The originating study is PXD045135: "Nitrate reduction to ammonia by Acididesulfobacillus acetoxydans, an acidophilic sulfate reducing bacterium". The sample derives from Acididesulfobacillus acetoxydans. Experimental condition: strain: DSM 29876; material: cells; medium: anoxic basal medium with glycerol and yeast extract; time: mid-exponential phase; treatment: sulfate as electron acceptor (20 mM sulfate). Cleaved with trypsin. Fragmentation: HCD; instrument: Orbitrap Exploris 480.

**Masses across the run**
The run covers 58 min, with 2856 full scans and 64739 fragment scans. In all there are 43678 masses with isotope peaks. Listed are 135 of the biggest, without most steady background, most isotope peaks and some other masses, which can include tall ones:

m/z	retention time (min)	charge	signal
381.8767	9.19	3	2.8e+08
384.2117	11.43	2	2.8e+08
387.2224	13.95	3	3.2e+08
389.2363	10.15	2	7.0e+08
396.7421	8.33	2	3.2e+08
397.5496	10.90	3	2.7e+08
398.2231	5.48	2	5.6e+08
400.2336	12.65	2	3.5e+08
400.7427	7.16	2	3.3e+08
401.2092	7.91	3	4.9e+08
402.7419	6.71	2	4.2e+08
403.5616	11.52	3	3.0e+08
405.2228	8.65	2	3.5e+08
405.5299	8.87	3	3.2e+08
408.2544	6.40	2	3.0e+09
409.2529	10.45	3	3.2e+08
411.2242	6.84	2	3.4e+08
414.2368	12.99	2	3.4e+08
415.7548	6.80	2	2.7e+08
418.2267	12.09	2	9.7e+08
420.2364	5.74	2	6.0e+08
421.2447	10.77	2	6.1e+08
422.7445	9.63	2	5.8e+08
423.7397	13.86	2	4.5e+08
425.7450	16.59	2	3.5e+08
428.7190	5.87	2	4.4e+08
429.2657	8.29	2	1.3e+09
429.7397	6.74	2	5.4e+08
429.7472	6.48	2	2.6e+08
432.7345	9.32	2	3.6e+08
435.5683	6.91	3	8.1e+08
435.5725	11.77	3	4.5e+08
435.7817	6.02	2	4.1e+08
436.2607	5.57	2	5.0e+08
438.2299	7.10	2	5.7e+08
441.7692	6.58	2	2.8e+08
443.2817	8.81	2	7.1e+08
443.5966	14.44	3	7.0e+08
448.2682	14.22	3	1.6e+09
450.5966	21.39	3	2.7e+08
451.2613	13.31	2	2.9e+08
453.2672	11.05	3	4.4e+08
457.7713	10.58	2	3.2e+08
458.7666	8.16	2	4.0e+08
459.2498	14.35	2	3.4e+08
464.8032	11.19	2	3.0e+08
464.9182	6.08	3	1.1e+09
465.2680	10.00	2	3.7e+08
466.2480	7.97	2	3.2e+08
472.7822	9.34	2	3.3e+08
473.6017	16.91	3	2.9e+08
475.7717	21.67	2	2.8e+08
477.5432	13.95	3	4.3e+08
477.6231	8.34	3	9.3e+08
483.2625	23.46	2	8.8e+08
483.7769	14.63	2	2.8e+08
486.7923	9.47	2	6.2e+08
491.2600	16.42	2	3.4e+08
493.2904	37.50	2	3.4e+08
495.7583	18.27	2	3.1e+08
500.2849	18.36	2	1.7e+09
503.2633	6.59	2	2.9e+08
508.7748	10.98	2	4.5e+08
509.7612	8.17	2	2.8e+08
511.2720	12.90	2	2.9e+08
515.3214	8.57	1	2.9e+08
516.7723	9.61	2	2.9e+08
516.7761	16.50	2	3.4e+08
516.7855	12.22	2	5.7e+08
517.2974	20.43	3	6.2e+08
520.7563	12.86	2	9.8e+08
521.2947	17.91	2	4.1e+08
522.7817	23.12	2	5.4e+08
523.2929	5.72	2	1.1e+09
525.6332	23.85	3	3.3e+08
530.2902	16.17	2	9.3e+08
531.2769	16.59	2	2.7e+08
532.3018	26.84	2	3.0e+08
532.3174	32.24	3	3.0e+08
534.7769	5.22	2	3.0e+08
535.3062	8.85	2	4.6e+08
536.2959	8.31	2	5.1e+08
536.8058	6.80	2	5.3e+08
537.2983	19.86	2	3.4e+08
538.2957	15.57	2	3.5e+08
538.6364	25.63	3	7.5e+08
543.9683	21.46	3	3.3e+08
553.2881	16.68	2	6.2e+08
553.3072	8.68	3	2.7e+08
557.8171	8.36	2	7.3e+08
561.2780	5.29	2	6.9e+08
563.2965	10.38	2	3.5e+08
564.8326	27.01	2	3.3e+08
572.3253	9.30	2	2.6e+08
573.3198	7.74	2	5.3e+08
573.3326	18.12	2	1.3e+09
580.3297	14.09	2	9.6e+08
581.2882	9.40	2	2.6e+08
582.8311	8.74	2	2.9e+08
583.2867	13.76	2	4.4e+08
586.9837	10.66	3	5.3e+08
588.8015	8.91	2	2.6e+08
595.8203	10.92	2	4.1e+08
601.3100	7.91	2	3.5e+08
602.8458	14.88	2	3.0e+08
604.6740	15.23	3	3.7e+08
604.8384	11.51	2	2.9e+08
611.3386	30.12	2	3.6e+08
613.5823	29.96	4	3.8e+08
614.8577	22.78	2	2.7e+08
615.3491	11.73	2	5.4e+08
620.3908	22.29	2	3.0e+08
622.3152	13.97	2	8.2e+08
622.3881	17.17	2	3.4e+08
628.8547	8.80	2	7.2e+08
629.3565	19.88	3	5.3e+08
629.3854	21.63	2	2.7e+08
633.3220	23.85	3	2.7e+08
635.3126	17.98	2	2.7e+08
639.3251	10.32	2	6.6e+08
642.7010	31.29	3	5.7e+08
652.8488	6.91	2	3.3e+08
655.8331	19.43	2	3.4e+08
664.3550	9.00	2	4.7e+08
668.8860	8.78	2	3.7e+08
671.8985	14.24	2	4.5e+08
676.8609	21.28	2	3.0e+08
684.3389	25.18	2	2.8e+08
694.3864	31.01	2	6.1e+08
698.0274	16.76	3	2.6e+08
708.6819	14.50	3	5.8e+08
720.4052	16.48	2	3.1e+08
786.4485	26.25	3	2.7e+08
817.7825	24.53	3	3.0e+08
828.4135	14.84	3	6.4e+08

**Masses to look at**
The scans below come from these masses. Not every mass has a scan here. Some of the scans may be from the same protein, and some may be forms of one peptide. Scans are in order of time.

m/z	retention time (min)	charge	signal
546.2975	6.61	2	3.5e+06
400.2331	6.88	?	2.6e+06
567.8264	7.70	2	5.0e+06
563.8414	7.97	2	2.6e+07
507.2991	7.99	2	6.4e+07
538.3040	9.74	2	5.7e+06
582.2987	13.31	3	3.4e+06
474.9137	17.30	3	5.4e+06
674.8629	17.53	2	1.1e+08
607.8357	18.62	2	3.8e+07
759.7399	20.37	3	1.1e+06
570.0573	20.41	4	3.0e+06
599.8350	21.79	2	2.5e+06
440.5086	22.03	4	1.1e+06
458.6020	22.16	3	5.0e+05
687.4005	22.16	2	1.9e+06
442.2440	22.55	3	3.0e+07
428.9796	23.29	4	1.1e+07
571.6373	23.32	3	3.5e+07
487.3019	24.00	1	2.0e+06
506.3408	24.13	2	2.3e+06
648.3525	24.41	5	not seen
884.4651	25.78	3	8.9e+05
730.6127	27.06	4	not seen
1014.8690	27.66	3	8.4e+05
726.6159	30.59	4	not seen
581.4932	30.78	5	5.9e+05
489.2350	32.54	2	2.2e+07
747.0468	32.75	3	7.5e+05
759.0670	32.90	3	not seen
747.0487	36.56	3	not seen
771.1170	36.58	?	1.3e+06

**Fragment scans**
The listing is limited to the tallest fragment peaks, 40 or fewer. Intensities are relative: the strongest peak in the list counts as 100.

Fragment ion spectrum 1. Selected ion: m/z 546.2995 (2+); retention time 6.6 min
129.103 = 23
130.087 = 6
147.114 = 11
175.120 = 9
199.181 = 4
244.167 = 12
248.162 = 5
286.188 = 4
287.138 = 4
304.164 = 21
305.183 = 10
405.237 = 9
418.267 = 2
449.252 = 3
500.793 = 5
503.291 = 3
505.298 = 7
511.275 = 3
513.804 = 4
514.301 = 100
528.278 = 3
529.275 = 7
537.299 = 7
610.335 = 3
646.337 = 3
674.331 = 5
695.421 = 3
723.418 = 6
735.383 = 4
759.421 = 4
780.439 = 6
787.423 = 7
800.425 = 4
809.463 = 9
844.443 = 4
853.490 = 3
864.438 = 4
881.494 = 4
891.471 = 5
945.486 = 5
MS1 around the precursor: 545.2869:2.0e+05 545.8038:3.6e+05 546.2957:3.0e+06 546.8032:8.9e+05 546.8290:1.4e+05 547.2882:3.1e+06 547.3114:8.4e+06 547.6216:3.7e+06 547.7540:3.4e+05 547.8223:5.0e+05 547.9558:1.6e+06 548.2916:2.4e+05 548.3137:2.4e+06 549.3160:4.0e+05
Peptide: LREGM[Oxidation]AIGTK 90%
Peaks accounted for:
129.103,y1-H2O
130.087,y1-NH3
147.114,y1
248.162,y2
305.183,y3
418.267,y4
514.301,parent-CH4SO^2
537.299,parent-H2O^2
610.335,b6-CH4SO
646.337,a6
674.331,b6
723.418,b7-CH4SO
759.421,a7
780.439,b8-CH4SO
787.423,b7
844.443,b8
881.494,b9-CH4SO
945.486,b9

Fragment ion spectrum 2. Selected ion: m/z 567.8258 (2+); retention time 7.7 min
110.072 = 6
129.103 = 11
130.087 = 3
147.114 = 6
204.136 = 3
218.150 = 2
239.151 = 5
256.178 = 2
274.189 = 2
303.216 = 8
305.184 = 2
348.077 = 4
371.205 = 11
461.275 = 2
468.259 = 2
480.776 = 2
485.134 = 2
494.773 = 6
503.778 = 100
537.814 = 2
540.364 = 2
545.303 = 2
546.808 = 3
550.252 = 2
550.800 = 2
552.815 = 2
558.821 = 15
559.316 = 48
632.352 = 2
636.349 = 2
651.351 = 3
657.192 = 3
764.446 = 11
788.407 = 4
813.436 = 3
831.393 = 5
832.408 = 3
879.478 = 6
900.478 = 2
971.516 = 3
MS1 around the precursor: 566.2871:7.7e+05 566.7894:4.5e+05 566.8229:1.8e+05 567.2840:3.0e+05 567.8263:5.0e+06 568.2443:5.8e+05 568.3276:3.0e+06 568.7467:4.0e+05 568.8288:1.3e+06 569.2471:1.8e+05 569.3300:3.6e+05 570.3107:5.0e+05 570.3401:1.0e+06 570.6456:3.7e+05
Peptide: VRDFRGVSAK 99%
Peaks accounted for:
129.103,y1-H2O
130.087,y1-NH3
147.114,y1
218.150,y2
239.151,b2-NH3
256.178,b2
305.184,y3
371.205,b3
461.275,y5
494.773,b9^2
558.821,parent-H2O^2
559.316,parent-NH3^2
764.446,y7
813.436,b7-NH3
879.478,y8
900.478,b8-NH3
971.516,b9-NH3

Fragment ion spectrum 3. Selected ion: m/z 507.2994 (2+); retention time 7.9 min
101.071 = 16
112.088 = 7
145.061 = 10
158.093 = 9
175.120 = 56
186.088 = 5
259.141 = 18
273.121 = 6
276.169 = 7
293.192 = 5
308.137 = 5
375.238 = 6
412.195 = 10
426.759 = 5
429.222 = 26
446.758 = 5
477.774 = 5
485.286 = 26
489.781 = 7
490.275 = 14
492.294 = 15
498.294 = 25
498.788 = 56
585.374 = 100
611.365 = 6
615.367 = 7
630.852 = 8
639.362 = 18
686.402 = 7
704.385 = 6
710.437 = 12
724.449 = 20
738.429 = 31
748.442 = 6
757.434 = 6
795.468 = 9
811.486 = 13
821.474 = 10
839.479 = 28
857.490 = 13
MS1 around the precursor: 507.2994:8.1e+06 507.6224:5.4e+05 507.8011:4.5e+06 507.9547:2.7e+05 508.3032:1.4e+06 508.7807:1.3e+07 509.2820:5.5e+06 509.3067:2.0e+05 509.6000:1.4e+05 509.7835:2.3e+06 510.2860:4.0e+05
Peptide: SGQRPIVTR 99%
Peaks accounted for:
101.071,imm(Q)
112.088,imm(R-NH3)
145.061,b2
158.093,y1-NH3
175.120,y1
186.088,int(GQ)
259.141,y2-NH3
273.121,b3
276.169,y2
293.192,y5^2
375.238,y3
412.195,b4-NH3
426.759,y7-NH3^2
429.222,b4
498.294,parent-H2O^2
498.788,parent-NH3^2
585.374,y5
611.365,a6
639.362,b6
710.437,a7
724.449,y6-NH3
738.429,b7
811.486,a8
821.474,b8-H2O
839.479,b8

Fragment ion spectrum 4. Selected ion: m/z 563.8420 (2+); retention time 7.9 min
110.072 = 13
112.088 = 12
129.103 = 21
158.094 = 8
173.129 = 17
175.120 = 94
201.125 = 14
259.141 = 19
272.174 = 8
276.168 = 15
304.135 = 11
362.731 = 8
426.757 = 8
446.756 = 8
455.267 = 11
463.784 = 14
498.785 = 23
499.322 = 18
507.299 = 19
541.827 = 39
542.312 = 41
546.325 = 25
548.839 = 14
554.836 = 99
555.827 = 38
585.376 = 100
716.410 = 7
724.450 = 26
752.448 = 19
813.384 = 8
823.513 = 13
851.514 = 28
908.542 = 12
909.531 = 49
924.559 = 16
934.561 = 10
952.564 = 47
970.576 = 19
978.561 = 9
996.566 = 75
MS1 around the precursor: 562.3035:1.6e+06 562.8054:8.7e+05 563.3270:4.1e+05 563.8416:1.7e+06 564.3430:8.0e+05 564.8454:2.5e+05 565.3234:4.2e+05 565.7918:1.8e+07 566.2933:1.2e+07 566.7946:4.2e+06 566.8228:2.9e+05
Against scan 3, this peptide measures about 113.09 Da heavier. The two peak together, so the shorter may have broken off the longer in the ion source. The peaks in common include scan 3's y1, y2 and y5. Moved by the same mass: that scan's b4 to 542.312 (b5 here), b6 to 752.448 (b7 here), b7 to 851.514 (b8 here), b8 to 952.564 (b9 here).
Peptide: ISGQRPIVTR 99%
Peaks accounted for:
112.088,imm(R-NH3)
158.094,y1-NH3
173.129,a2
175.120,y1
201.125,b2
259.141,y2-NH3
276.168,y2
362.731,y6-NH3^2
426.757,y7-NH3^2
455.267,y8-NH3^2
463.784,y8^2
498.785,y9-NH3^2
507.299,y9^2
542.312,b5
554.836,parent-H2O^2
585.376,y5
724.450,y6-NH3
752.448,b7
851.514,b8
908.542,y8-H2O
909.531,y8-NH3
934.561,b9-H2O
952.564,b9
996.566,y9-NH3

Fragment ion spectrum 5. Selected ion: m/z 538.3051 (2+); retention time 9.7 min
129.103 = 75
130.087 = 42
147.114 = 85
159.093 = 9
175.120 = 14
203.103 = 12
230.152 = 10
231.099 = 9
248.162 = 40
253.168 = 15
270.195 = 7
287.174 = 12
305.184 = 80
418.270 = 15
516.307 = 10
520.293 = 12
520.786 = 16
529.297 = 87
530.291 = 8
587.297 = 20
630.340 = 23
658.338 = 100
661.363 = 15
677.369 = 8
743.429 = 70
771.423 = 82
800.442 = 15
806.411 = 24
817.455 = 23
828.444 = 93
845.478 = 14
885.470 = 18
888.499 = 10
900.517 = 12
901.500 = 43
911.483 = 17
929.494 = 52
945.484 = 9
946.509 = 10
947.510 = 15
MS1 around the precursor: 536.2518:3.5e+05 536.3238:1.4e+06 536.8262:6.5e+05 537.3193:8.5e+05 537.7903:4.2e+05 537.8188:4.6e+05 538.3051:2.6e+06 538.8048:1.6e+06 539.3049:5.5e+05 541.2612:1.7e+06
Compared with scan 1, this peptide measures about 15.99 Da lighter. Recurring here: that scan's y1, y2, y3 and y4. Shifted by that mass: that scan's b6 to 658.338, b7 to 771.423, b8 to 828.444, b9 to 929.494.
Peptide: LREGMAIGTK 99%
Peaks accounted for:
129.103,y1-H2O
130.087,y1-NH3
147.114,y1
230.152,y2-H2O
248.162,y2
253.168,b2-NH3
270.195,b2
287.174,y3-H2O
305.184,y3
418.270,y4
529.297,parent-H2O^2
587.297,b5
630.340,a6
658.338,b6
677.369,y7
743.429,a7
771.423,b7
806.411,y8
828.444,b8
901.500,a9
911.483,b9-H2O
929.494,b9
945.484,y9-NH3

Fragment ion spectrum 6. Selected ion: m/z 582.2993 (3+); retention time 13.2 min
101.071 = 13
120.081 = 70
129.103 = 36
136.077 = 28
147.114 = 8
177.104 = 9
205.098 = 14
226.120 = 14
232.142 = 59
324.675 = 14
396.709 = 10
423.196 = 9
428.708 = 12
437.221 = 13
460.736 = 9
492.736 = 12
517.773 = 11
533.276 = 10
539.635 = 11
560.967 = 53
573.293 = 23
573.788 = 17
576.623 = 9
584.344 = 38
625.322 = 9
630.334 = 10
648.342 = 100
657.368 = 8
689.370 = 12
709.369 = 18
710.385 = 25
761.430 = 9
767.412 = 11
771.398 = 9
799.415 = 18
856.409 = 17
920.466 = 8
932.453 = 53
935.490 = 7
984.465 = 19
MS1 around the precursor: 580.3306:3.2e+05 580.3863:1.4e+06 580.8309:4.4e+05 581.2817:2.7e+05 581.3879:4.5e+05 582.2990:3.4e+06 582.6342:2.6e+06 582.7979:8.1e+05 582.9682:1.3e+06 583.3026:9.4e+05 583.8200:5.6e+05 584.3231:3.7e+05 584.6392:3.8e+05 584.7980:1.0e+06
Peptide: FGYKNVM[Oxidation]QIPKM[Oxidation]EK 99%
Peaks accounted for:
101.071,imm(Q)
120.081,imm(F)
129.103,y1-H2O
136.077,imm(Y)
147.114,y1
177.104,a2
205.098,b2
324.675,y5^2
423.196,y3
428.708,b7^2
492.736,b8^2
533.276,y4-H2O
560.967,parent-CH4SO^3
576.623,parent-NH3^3
584.344,y5-CH4SO
625.322,y10^2
630.334,y5-H2O
648.342,y5
657.368,y11-CH4SO^2
689.370,y11^2
709.369,b6
761.430,y6
767.412,y13-CH4SO^2
799.415,y13^2
856.409,b7
920.466,b8-CH4SO
984.465,b8

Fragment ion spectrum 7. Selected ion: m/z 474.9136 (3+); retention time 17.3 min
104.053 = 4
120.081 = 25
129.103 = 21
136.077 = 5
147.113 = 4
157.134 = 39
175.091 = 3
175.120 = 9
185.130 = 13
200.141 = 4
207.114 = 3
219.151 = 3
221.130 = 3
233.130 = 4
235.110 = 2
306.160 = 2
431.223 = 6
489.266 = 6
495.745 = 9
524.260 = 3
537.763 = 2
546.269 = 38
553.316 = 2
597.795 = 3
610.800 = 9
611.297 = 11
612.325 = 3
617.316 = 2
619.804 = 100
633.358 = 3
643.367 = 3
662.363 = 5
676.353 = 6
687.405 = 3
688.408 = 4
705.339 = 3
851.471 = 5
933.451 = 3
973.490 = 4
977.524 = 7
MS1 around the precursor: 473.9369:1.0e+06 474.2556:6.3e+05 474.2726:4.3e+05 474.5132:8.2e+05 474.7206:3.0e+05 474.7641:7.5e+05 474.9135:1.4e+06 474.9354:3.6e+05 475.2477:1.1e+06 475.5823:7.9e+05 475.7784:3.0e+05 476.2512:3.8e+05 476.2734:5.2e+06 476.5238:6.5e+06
Peptide: ALFTERENGVMR 99%
Peaks accounted for:
104.053,imm(M)
120.081,imm(F)
157.134,a2
175.120,y1
185.130,b2
306.160,y2
431.223,y7^2
495.745,y8^2
546.269,y9^2
610.800,y10-H2O^2
611.297,y10-NH3^2
619.804,y10^2
676.353,y11^2
705.339,y6

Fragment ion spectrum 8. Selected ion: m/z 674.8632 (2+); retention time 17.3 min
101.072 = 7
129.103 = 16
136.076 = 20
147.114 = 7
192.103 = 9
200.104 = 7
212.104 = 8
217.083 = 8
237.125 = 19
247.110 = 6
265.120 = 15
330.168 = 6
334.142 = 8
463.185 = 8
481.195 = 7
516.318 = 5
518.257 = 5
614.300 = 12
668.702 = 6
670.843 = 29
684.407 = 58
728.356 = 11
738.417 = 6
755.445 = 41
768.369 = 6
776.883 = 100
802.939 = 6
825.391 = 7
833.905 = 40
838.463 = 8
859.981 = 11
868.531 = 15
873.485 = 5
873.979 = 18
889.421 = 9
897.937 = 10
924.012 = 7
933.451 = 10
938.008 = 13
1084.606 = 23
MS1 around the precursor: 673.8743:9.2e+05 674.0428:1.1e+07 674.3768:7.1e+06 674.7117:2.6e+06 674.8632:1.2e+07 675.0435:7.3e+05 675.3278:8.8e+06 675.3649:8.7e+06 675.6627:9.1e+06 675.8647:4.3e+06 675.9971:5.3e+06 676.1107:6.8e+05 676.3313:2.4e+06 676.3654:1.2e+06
Peptide: YTSEIAPALQQK 99%
Peaks accounted for:
101.072,imm(Q)
129.103,y1-H2O
136.076,imm(Y)
147.114,y1
237.125,a2
247.110,b2-H2O
265.120,b2
330.168,int(SEI)
334.142,b3-H2O
463.185,b4-H2O
481.195,b4
516.318,y4
684.407,y6
738.417,y7-NH3
755.445,y7
868.531,y8
1084.606,y10

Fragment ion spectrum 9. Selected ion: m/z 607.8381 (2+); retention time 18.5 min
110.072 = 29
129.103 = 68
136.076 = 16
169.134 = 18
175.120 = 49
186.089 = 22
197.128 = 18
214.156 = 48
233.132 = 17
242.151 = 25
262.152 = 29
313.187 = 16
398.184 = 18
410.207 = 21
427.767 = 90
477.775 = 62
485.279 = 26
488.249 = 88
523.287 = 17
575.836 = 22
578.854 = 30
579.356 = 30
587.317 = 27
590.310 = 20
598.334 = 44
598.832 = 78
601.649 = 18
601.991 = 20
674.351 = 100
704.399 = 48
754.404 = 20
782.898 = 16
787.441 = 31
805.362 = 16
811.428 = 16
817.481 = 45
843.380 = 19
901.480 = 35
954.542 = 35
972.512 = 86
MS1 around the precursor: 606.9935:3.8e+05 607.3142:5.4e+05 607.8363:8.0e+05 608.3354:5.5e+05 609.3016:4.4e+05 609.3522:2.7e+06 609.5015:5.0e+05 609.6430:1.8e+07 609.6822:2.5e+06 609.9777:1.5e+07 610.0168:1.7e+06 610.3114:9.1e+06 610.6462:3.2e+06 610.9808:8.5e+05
Peptide: QLANLSVPESR as its M+1 isotope 90%
Peaks accounted for:
169.134,int(VP-CO)
175.120,y1
186.089,int(AN)
197.128,int(VP)
214.156,a2
242.151,b2
262.152,y2
313.187,b3
410.207,b4-NH3
488.249,y4
523.287,b5-NH3
587.317,y5
598.334,parent-H2O^2
598.832,parent-H2O^2 13C
674.351,y6
787.441,y7
901.480,y8
972.512,y9

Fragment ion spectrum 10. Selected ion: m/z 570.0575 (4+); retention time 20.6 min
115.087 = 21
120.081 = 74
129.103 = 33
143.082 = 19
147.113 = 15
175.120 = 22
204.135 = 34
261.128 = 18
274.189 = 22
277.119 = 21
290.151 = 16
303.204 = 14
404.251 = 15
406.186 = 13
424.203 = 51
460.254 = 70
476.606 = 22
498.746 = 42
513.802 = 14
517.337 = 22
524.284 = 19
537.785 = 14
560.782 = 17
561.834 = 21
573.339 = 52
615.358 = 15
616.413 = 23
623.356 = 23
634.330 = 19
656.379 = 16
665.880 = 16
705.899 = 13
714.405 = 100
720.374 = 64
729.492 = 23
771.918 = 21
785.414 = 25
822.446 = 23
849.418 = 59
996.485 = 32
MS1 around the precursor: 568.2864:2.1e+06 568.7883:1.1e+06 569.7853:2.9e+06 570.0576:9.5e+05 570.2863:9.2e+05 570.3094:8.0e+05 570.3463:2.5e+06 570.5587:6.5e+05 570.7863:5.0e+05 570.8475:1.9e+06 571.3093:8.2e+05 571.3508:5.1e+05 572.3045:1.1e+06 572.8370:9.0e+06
Peptide: HGASAPLTDPTTQAVKEIERR 90%
Peaks accounted for:
175.120,y1
261.128,b6^2
406.186,b5-H2O
476.606,y12^3
615.358,y10^2
634.330,b7
665.880,y11^2
705.899,y12-NH3^2
714.405,y12^2
771.918,y13^2
822.446,y14^2
Another precursor seems to contribute: AAFEM[Oxidation]IGEVR/2 at m/z 569.78, with b2 143.082, y2 274.189, b3 290.151, y4 460.254, y5 573.339, y6 720.374, y7 849.418, y8 996.485

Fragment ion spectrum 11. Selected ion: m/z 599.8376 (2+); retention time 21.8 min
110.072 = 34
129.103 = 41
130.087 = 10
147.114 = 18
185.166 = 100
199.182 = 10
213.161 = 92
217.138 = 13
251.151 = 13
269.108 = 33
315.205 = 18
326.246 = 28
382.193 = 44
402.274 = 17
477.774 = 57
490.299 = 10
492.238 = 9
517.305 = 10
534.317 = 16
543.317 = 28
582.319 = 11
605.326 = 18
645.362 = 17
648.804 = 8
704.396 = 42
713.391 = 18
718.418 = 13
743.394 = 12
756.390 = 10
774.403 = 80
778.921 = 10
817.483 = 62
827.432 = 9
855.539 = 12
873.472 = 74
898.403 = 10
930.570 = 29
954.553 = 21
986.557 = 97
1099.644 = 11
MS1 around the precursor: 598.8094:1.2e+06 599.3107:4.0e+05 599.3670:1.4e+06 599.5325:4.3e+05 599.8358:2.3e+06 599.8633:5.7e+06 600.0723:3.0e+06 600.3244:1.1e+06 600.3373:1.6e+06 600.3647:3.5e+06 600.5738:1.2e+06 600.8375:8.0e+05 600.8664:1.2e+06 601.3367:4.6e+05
Peptide: MIHLVDTTLR 99%
Peaks accounted for:
110.072,imm(H)
217.138,a2
382.193,b3
477.774,y8^2
490.299,y4
534.317,y9^2
605.326,y5
704.396,y6
817.483,y7
Another precursor seems to contribute: VLLVEQDGVVK/2 at m/z 599.86, with y1 147.114, b2 213.161, b3 326.246, y4 402.274, y6 645.362, y7 774.403, y8 873.472, y9 986.557, y10 1099.644

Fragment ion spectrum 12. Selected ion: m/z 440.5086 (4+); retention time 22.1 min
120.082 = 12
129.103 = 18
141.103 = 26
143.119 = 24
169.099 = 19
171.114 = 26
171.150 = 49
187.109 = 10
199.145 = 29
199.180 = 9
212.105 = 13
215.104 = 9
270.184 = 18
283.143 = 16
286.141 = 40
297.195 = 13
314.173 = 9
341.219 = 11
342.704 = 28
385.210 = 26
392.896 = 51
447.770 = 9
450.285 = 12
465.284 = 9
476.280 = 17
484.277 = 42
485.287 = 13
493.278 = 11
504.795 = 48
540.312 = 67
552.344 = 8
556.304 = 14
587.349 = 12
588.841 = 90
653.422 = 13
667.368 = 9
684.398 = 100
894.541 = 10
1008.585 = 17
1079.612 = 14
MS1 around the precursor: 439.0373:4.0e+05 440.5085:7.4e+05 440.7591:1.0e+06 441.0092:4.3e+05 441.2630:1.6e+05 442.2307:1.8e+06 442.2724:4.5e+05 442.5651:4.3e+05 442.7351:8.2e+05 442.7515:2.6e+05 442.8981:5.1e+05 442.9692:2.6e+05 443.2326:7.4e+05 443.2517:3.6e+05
Peptide: VVAVDVPAGGPLPHFRK 99%
Peaks accounted for:
120.082,imm(F)
129.103,y1-H2O
141.103,int(PA-CO)
143.119,int(VA-CO)
169.099,int(PA)
171.114,int(VA)
171.150,a2
187.109,int(VD-CO)
199.145,b2
212.105,int(GGP)
215.104,int(VD)
270.184,b3
283.143,int(PAGG)
286.141,int(AVD)
314.173,int(VDV)
342.704,y5^2
385.210,int(VAVD)
392.896,y11^3
447.770,y7^2
450.285,y3
476.280,y8^2
484.277,b5
493.278,int(PAGGPL)
504.795,y9^2
540.312,y10^2
587.349,y4
588.841,y11^2
667.368,y5-NH3
684.398,y5
894.541,y7
1008.585,y9
1079.612,y10

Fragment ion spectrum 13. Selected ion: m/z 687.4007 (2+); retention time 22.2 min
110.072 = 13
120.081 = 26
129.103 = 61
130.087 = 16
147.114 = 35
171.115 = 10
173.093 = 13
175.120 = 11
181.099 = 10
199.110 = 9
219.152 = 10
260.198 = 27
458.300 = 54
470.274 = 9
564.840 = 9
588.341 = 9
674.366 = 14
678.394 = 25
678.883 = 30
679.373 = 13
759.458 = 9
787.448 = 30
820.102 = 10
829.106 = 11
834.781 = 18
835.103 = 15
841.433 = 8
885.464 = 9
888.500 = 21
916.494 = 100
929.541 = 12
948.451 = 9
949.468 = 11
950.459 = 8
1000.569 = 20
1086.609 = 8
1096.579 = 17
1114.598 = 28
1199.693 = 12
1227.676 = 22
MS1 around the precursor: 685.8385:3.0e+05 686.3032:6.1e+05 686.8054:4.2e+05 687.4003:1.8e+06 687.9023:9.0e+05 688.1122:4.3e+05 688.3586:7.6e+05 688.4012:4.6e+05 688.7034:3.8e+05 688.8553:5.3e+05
Peptide: RIAEGFIEPTLK 99%
Peaks accounted for:
120.081,imm(F)
129.103,y1-H2O
130.087,y1-NH3
147.114,y1
171.115,int(PT-CO)
181.099,int(PT-H2O)
199.110,int(PT)
260.198,y2
458.300,y4
470.274,b4
674.366,b6
678.394,parent-H2O^2
678.883,parent-NH3^2
759.458,a7
787.448,b7
888.500,a8
916.494,b8
1096.579,b10-H2O
1114.598,b10
1227.676,b11

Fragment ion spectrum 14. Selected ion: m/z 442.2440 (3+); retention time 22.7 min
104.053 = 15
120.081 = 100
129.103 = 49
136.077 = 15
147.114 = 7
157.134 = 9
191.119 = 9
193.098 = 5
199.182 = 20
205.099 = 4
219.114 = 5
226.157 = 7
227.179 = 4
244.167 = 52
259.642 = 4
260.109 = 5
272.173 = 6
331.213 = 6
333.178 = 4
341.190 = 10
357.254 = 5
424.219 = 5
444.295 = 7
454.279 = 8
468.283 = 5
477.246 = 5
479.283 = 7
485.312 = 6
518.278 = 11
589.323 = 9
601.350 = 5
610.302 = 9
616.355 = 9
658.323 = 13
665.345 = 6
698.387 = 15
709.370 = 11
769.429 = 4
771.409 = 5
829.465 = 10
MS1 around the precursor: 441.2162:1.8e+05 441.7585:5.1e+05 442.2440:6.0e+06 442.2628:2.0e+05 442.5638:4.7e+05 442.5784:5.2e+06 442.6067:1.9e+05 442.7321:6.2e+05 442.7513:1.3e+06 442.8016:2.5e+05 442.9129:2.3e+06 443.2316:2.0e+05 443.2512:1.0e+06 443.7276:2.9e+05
Against scan 6, the neutral mass is about 420.17 Da lighter. Recurring here: that scan's b2, b6 and y1. Shifted by that mass, divided by the ion's charge: scan 6's y11^2 to 479.283 (y8^2 here), y13^2 to 589.323 (y10^2 here).
Peptide: FGYKNVMQIPK 99%
Peaks accounted for:
104.053,imm(M)
120.081,imm(F)
129.103,y1-H2O
136.077,imm(Y)
147.114,y1
205.099,b2
226.157,y2-H2O
244.167,y2
260.109,int(MQ)
357.254,y3
468.283,y4-NH3
479.283,y8^2
485.312,y4
589.323,y10^2
610.302,b5
616.355,y5
698.387,y6-NH3
709.370,b6
829.465,y7

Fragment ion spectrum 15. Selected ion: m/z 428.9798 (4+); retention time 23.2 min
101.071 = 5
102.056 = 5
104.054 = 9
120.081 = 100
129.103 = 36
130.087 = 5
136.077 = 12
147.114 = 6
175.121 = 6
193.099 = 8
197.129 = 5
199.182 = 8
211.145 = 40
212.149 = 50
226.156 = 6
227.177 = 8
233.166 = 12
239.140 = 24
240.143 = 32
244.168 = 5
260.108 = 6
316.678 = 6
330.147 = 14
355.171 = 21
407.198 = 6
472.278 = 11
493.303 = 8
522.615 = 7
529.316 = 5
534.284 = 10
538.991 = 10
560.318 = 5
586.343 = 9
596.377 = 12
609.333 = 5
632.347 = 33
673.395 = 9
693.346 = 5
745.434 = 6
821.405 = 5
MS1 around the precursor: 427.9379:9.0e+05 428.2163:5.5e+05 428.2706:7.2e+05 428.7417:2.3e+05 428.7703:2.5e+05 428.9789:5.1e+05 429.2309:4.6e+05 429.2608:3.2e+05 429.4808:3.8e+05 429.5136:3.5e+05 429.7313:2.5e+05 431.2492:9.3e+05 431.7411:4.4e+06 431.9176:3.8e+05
Relative to scan 14, this peptide measures about 388.18 Da heavier. The peaks in common include that scan's y1. Shifted by that mass: that scan's y2 to 632.347 (y5 here), y3 to 745.434 (y6 here).
Peptide: FGYKNVMQIPKMEK 90%
Peaks accounted for:
101.071,imm(Q)
102.056,imm(E)
104.054,imm(M)
120.081,imm(F)
129.103,y1-H2O
130.087,y1-NH3
136.077,imm(Y)
147.114,y1
316.678,y5^2
407.198,y3
522.615,y13^3
609.333,y10^2
632.347,y5
745.434,y6

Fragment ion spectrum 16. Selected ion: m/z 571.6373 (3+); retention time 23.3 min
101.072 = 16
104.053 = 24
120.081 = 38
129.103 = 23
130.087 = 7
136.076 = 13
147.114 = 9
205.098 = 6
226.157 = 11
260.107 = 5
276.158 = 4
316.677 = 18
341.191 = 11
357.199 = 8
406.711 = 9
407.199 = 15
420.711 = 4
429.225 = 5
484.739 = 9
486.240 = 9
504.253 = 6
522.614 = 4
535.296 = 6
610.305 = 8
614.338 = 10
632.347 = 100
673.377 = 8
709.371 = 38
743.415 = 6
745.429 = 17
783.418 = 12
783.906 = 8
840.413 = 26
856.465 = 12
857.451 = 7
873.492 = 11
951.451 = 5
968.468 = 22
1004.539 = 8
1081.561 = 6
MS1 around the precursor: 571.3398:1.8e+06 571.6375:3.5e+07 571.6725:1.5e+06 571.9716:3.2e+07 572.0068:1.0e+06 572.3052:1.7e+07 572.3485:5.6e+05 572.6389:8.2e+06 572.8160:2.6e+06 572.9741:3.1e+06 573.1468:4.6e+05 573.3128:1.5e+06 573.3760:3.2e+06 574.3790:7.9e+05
Same neutral mass as scan 15, at another charge and at about the same time. The peaks in common include scan 15's y1, y3, y5, y5^2, y6 and y13^3.
Peptide: FGYKNVMQIPKMEK 99%
Peaks accounted for:
101.072,imm(Q)
104.053,imm(M)
120.081,imm(F)
129.103,y1-H2O
130.087,y1-NH3
136.076,imm(Y)
147.114,y1
205.098,b2
226.157,int(PK)
260.107,int(MQ)
276.158,y2
316.677,y5^2
357.199,int(PKM)
407.199,y3
420.711,b7^2
484.739,b8^2
486.240,int(PKME)
522.614,y13^3
535.296,y4
610.305,b5
614.338,y5-H2O
632.347,y5
673.377,y11^2
709.371,b6
745.429,y6
783.418,y13^2
783.906,b13^2
840.413,b7
856.465,y7-NH3
873.492,y7
951.451,b8-NH3
968.468,b8
1004.539,y8
1081.561,b9

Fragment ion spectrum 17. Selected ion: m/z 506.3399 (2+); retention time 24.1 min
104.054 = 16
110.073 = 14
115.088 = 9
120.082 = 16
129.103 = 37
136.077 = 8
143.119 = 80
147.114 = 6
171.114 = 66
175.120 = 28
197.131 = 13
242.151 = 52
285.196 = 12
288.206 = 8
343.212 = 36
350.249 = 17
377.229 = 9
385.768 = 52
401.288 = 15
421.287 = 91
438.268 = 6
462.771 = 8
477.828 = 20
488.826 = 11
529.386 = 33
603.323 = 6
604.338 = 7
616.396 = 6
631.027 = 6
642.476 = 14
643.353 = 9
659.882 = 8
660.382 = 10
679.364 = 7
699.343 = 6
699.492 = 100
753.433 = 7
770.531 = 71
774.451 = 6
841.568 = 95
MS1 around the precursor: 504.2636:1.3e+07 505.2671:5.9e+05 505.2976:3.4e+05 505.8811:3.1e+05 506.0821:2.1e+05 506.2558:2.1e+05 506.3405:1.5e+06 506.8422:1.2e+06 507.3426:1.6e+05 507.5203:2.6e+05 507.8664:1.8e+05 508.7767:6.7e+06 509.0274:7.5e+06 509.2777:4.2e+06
Peptide: GLAAGLKLLR 99%
Peaks accounted for:
143.119,a2
171.114,b2
175.120,y1
242.151,b3
288.206,y2
350.249,y6^2
385.768,y7^2
401.288,y3
421.287,y8^2
477.828,y9^2
529.386,y4
642.476,y5
699.492,y6
770.531,y7
841.568,y8

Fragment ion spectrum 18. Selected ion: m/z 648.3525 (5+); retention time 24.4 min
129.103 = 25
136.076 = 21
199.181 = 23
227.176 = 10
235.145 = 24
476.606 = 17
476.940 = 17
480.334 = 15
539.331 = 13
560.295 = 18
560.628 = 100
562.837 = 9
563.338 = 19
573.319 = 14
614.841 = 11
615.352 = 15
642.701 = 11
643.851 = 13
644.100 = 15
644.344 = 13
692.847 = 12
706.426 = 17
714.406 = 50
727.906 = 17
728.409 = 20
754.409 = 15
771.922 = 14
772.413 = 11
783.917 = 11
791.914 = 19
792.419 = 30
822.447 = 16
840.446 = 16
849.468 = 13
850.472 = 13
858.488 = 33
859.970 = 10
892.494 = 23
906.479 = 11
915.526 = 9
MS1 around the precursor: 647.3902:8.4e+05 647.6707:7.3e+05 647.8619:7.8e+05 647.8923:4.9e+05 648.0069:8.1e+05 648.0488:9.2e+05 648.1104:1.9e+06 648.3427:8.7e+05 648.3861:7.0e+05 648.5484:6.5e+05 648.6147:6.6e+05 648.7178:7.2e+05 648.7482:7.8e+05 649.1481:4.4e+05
Compared with scan 10, the neutral mass is about 960.53 Da heavier. The peaks in common include that scan's y10^2, y12^2, y12^3, y13^2 and y14^2.
Peptide: YVDDINLKHGASAPLTDPTTQAVKEIERR 60%
Peaks accounted for:
136.076,imm(Y)
235.145,a2
476.606,y12^3
476.940,y12^3 13C
615.352,y10^2
692.847,b13^2
714.406,y12^2
771.922,y13^2
822.447,y14^2

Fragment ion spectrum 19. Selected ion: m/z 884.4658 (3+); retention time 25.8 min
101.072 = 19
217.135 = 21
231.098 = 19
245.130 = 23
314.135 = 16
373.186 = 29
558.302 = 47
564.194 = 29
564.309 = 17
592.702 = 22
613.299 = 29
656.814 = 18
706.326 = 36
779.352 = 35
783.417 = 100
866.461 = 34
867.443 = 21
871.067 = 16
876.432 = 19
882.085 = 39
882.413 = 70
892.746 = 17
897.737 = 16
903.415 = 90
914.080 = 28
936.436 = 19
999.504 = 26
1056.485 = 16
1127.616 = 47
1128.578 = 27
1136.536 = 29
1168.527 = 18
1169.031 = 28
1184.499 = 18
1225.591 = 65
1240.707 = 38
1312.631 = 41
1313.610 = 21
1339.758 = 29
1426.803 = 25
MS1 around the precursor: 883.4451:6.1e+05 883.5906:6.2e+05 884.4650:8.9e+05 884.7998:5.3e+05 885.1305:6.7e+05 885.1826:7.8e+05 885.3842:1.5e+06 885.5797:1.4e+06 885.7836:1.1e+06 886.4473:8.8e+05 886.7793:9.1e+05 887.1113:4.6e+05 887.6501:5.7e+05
Peptide: VRVGILSTGDEIVSPESEPQPAQSR 90%
Peaks accounted for:
101.072,imm(Q)
245.130,y2-NH3
314.135,int(SPE)
373.186,y3-NH3
558.302,y5
564.309,b11^2
613.299,y11^2
656.814,y12^2
783.417,y7
999.504,y9
1127.616,b11
1225.591,y11
1240.707,b12
1312.631,y12
1339.758,b13
1426.803,b14

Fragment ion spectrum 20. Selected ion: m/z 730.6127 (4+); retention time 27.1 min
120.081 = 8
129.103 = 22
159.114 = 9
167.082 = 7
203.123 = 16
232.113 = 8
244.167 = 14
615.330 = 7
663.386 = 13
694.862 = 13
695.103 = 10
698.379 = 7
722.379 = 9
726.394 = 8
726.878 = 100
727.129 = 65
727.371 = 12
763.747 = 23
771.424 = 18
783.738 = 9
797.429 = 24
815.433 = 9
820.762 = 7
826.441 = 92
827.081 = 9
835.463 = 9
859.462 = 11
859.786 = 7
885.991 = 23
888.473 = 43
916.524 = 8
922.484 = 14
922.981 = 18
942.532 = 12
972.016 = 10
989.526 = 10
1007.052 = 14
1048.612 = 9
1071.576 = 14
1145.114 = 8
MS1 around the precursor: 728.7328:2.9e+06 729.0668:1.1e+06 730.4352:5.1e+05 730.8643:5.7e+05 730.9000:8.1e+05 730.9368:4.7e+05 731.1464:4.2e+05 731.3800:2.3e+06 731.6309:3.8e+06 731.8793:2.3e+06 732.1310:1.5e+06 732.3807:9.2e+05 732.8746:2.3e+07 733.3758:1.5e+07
Peptide: M[Oxidation]VGGQEDMIVDVAYQLAQKKGGSHEGR 35%; MVGGQEDM[Oxidation]IVDVAYQLAQKKGGSHEGR 20%
Localization is not certain.
Peaks accounted for (best match):
615.330,y17^3
698.379,y13^2
815.433,y15^2
922.484,y17^2
922.981,y17^2 13C
972.016,y18^2

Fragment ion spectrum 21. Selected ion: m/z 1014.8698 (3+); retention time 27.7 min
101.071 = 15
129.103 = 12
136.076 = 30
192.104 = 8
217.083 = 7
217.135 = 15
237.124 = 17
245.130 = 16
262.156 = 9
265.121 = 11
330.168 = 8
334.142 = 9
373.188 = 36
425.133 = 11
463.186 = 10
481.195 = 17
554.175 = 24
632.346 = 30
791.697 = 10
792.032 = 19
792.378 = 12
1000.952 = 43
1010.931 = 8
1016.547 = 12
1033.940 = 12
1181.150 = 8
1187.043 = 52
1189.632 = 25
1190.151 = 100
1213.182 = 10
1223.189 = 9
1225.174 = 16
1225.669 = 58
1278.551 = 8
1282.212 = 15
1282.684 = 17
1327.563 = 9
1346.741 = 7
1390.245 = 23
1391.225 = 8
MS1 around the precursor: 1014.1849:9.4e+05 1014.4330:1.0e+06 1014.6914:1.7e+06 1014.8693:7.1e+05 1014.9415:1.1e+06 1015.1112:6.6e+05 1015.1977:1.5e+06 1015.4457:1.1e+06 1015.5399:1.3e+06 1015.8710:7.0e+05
Peptide: YTSEIAPALQQKFGYKNVMQIPKMEK 60%
Peaks accounted for:
101.071,imm(Q)
129.103,y1-H2O
136.076,imm(Y)
237.124,a2
265.121,b2
330.168,int(SEI)
334.142,b3-H2O
463.186,b4-H2O
481.195,b4
632.346,y5
1181.150,y20-NH3^2
1189.632,y20^2
1225.174,y21^2

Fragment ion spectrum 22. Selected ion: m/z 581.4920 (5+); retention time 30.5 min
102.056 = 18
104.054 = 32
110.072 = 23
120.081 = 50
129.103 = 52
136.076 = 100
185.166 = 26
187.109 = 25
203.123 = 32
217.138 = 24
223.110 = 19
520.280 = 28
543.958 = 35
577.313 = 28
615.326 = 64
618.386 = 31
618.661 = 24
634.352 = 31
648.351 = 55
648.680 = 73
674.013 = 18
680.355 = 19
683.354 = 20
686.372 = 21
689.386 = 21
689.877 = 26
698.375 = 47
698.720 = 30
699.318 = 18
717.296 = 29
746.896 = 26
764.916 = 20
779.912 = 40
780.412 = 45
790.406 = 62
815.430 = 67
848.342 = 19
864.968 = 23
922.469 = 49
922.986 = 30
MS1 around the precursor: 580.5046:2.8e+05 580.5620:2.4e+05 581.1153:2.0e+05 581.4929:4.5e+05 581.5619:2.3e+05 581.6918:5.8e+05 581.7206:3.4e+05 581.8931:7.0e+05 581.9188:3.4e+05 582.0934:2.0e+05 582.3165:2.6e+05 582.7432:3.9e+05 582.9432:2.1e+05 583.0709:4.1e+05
Peptide: MVGGQEDMIVDVAYQLAQKKGGSHEGR 90%
Peaks accounted for:
102.056,imm(E)
104.054,imm(M)
110.072,imm(H)
136.076,imm(Y)
203.123,a2
520.280,y14^3
543.958,y15^3
615.326,y17^3
634.352,y12^2
648.351,y18^3
648.680,y18^3 13C
689.386,y13-H2O^2
689.877,y13-NH3^2
698.375,y13^2
699.318,y7
717.296,b7
779.912,y14^2
780.412,y14^2 13C
815.430,y15^2
848.342,b8
864.968,y16^2
922.469,y17^2

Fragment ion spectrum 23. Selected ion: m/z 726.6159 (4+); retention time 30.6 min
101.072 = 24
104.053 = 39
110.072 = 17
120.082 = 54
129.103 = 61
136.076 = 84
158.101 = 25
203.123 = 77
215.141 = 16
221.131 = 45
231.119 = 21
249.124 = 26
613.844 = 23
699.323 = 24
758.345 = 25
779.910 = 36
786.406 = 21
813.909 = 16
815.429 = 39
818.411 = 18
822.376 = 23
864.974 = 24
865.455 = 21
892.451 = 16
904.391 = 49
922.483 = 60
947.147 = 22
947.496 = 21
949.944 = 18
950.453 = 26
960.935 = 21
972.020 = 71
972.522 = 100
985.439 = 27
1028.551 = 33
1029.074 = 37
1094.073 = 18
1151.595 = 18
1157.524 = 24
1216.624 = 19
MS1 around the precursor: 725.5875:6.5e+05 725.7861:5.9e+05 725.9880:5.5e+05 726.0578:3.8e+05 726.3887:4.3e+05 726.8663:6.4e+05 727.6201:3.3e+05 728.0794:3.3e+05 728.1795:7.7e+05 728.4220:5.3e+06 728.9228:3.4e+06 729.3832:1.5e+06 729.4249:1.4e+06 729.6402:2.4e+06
Same neutral mass as scan 22, at another charge and at about the same time. The peaks in common include that scan's y7, y14^2, y15^2, y16^2 and y17^2.
Peptide: MVGGQEDMIVDVAYQLAQKKGGSHEGR 90%
Peaks accounted for:
101.072,imm(Q)
104.053,imm(M)
110.072,imm(H)
136.076,imm(Y)
203.123,a2
231.119,b2
699.323,y7
779.910,y14^2
815.429,y15^2
864.974,y16^2
922.483,y17^2
972.020,y18^2
972.522,y18^2 13C
1028.551,y19^2
1094.073,y20^2
1151.595,y21^2
1157.524,b11-H2O

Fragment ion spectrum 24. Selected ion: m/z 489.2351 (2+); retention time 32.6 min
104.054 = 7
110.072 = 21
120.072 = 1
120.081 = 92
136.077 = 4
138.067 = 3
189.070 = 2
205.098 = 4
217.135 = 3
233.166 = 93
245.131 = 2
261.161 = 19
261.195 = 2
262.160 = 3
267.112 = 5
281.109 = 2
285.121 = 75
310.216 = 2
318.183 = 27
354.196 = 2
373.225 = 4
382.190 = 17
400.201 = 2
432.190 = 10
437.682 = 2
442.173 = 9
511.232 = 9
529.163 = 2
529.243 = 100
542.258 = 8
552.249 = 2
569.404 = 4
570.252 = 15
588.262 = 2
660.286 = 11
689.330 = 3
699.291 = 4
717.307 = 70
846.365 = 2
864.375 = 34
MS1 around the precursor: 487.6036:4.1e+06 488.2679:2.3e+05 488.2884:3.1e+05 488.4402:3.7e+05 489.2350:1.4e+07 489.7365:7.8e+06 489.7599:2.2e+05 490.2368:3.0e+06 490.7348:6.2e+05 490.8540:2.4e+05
Peptide: LFGMPFHE 99%
Peaks accounted for:
104.054,imm(M)
110.072,imm(H)
120.081,imm(F)
189.070,int(GM)
205.098,int(FG)
217.135,int(PF-CO)
233.166,a2
245.131,int(PF)
261.161,b2
267.112,y2-H2O
285.121,y2
318.183,b3
382.190,int(PFH)
432.190,y3
511.232,y4-H2O
529.243,y4
660.286,y5
699.291,y6-H2O
717.307,y6
846.365,y7-H2O
864.375,y7

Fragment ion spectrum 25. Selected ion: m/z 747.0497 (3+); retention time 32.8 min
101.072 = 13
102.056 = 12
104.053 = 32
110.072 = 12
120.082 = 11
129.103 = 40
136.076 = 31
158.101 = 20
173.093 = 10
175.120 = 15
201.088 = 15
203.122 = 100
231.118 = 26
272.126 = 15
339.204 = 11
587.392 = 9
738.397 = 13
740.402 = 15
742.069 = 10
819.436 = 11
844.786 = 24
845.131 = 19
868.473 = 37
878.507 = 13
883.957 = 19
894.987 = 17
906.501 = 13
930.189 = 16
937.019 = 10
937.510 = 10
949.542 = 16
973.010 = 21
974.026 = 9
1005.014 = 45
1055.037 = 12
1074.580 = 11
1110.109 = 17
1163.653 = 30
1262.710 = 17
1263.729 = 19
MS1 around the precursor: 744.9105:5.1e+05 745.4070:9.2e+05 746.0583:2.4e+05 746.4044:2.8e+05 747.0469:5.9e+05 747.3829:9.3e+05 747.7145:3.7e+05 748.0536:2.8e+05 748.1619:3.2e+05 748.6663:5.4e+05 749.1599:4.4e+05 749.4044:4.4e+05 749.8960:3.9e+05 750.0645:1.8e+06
Peptide: MVGGQEDM[Oxidation]IVDVAYQLAQKK 90%
Peaks accounted for:
101.072,imm(Q)
102.056,imm(E)
104.053,imm(M)
129.103,y1-H2O
136.076,imm(Y)
203.122,a2
231.118,b2
587.392,y5
819.436,y14^2
878.507,y7
883.957,y15^2
949.542,y8
973.010,y18-CH4SO^2
1005.014,y18^2
1163.653,y10
1262.710,y11

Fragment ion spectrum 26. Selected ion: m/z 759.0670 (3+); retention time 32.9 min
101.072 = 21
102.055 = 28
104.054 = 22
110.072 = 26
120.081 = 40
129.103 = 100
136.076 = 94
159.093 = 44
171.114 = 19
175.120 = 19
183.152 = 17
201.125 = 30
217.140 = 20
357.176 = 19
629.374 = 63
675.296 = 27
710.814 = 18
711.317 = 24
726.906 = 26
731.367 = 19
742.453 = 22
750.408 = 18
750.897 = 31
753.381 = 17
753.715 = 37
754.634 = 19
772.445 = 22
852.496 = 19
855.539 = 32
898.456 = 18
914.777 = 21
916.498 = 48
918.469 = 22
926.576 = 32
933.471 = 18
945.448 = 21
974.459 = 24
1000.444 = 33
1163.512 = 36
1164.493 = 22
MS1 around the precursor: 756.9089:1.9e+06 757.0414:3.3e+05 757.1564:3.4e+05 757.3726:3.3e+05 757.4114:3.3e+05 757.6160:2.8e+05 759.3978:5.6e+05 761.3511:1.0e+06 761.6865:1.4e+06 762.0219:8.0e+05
Peptide: RPGGGMSPMEYWALLGKTAPR 90%
Peaks accounted for:
102.055,imm(E)
104.054,imm(M)
136.076,imm(Y)
159.093,imm(W)
171.114,int(LG)
175.120,y1
629.374,y6
675.296,b12^2
710.814,b13^2
711.317,b13^2 13C
742.453,y7
753.381,parent-NH3^3
753.715,parent-NH3^3 13C
855.539,y8
926.576,y9
974.459,y18-NH3^2
1000.444,b10
1163.512,b11

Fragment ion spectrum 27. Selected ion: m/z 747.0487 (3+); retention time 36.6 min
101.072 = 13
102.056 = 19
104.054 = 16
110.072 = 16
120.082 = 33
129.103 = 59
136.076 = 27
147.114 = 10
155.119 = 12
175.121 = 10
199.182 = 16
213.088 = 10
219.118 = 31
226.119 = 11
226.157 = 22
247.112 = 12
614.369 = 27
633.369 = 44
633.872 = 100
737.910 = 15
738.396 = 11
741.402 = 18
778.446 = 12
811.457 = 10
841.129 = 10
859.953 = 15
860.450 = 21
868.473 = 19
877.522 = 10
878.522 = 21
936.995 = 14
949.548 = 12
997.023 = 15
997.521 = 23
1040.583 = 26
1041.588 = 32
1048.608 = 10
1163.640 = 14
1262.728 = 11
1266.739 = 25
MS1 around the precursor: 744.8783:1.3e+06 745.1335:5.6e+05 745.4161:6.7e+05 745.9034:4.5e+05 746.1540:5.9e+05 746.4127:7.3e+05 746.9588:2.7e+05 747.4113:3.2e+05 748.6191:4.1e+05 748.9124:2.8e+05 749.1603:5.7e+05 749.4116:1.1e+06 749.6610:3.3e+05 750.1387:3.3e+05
Same precursor as scan 25, but 4 min later. A modification may sit on another residue here, which would move the fragments between the two sites. Recurring here: that scan's y7, y8, y10 and y11.
Peptide: M[Oxidation]VGGQEDMIVDVAYQLAQKK 90%
Peaks accounted for:
101.072,imm(Q)
102.056,imm(E)
104.054,imm(M)
129.103,y1-H2O
136.076,imm(Y)
147.114,y1
219.118,a2
247.112,b2
878.522,y7
949.548,y8
997.023,y18^2
997.521,y18^2 13C
1048.608,y9
1163.640,y10
1262.728,y11

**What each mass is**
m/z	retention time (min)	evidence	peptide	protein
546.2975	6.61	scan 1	LREGM[Oxidation]AIGTK	rplE
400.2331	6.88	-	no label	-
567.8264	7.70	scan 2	VRDFRGVSAK	rplE
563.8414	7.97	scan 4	ISGQRPIVTR	rplE
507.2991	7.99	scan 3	SGQRPIVTR	rplE
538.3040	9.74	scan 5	LREGMAIGTK	rplE
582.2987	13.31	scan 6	FGYKNVM[Oxidation]QIPKM[Oxidation]EK	rplE
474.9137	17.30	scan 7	ALFTERENGVMR	pyrE
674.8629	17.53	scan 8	YTSEIAPALQQK	rplE
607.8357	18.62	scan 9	QLANLSVPESR as its M+1 isotope	frr
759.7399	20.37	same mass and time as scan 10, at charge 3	HGASAPLTDPTTQAVKEIERR	HI0933 protein (A0A8S0W406)
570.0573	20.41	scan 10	HGASAPLTDPTTQAVKEIERR	HI0933 protein (A0A8S0W406)
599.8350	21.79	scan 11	MIHLVDTTLR	4-hydroxy-2-oxovalerate aldolase (A0A8S0WFD0)
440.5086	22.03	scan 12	VVAVDVPAGGPLPHFRK	Molybdopterin molybdenumtransferase (A0A8S0W2W8)
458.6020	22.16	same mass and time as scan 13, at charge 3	RIAEGFIEPTLK	HI0933 protein (A0A8S0W406)
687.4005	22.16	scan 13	RIAEGFIEPTLK	HI0933 protein (A0A8S0W406)
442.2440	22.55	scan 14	FGYKNVMQIPK	rplE
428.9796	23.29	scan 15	FGYKNVMQIPKMEK	rplE
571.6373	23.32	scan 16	FGYKNVMQIPKMEK	rplE
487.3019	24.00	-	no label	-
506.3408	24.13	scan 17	GLAAGLKLLR	HI0933 protein (A0A8S0W406)
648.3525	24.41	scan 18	YVDDINLKHGASAPLTDPTTQAVKEIERR (uncertain)	HI0933 protein (A0A8S0W406), if the peptide is right
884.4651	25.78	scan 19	VRVGILSTGDEIVSPESEPQPAQSR	Molybdopterin molybdenumtransferase (A0A8S0W2W8)
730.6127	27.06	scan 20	M[Oxidation]VGGQEDMIVDVAYQLAQKKGGSHEGR (only a guess)	4-hydroxy-2-oxovalerate aldolase (A0A8S0WFD0), if the peptide is right
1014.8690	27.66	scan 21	YTSEIAPALQQKFGYKNVMQIPKMEK (uncertain)	rplE, if the peptide is right
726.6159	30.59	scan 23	MVGGQEDMIVDVAYQLAQKKGGSHEGR	4-hydroxy-2-oxovalerate aldolase (A0A8S0WFD0)
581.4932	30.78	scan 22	MVGGQEDMIVDVAYQLAQKKGGSHEGR	4-hydroxy-2-oxovalerate aldolase (A0A8S0WFD0)
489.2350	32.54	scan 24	LFGMPFHE	rplE
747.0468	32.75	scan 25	MVGGQEDM[Oxidation]IVDVAYQLAQKK	4-hydroxy-2-oxovalerate aldolase (A0A8S0WFD0)
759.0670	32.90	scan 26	RPGGGMSPMEYWALLGKTAPR	Antifreeze-like/N-acetylneuraminic acid synthase C-terminal (A0A8S0WRA5)
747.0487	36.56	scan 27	M[Oxidation]VGGQEDMIVDVAYQLAQKK	4-hydroxy-2-oxovalerate aldolase (A0A8S0WFD0)
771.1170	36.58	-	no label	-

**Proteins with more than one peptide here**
- Scans 1, 2, 3, 4, 5, 6, 8, 14, 15, 16 and 24: 8 peptides of Large ribosomal subunit protein uL5 (rplE, A0A8S0VVW0). These scans cover residues 8-33, 60-69, 79-88, 111-120 and 172-179 of its 179 residues. Scan 21 may belong here too.
- Scans 10, 13 and 17: 3 peptides of HI0933 protein (DEACI_2484, A0A8S0W406). These scans cover residues 120-150 and 368-379 of its 479 residues. Scan 18 may belong here too.
- Scans 11, 22, 23, 25 and 27: 3 peptides of 4-hydroxy-2-oxovalerate aldolase (DEACI_1575, A0A8S0WFD0). These scans cover residues 6-15 and 317-343 of its 343 residues. Scan 20 may belong here too.
- Scans 12 and 19: 2 peptides of Molybdopterin molybdenumtransferase (DEACI_1416, A0A8S0W2W8). These scans cover residues 43-59 and 188-212 of its 414 residues.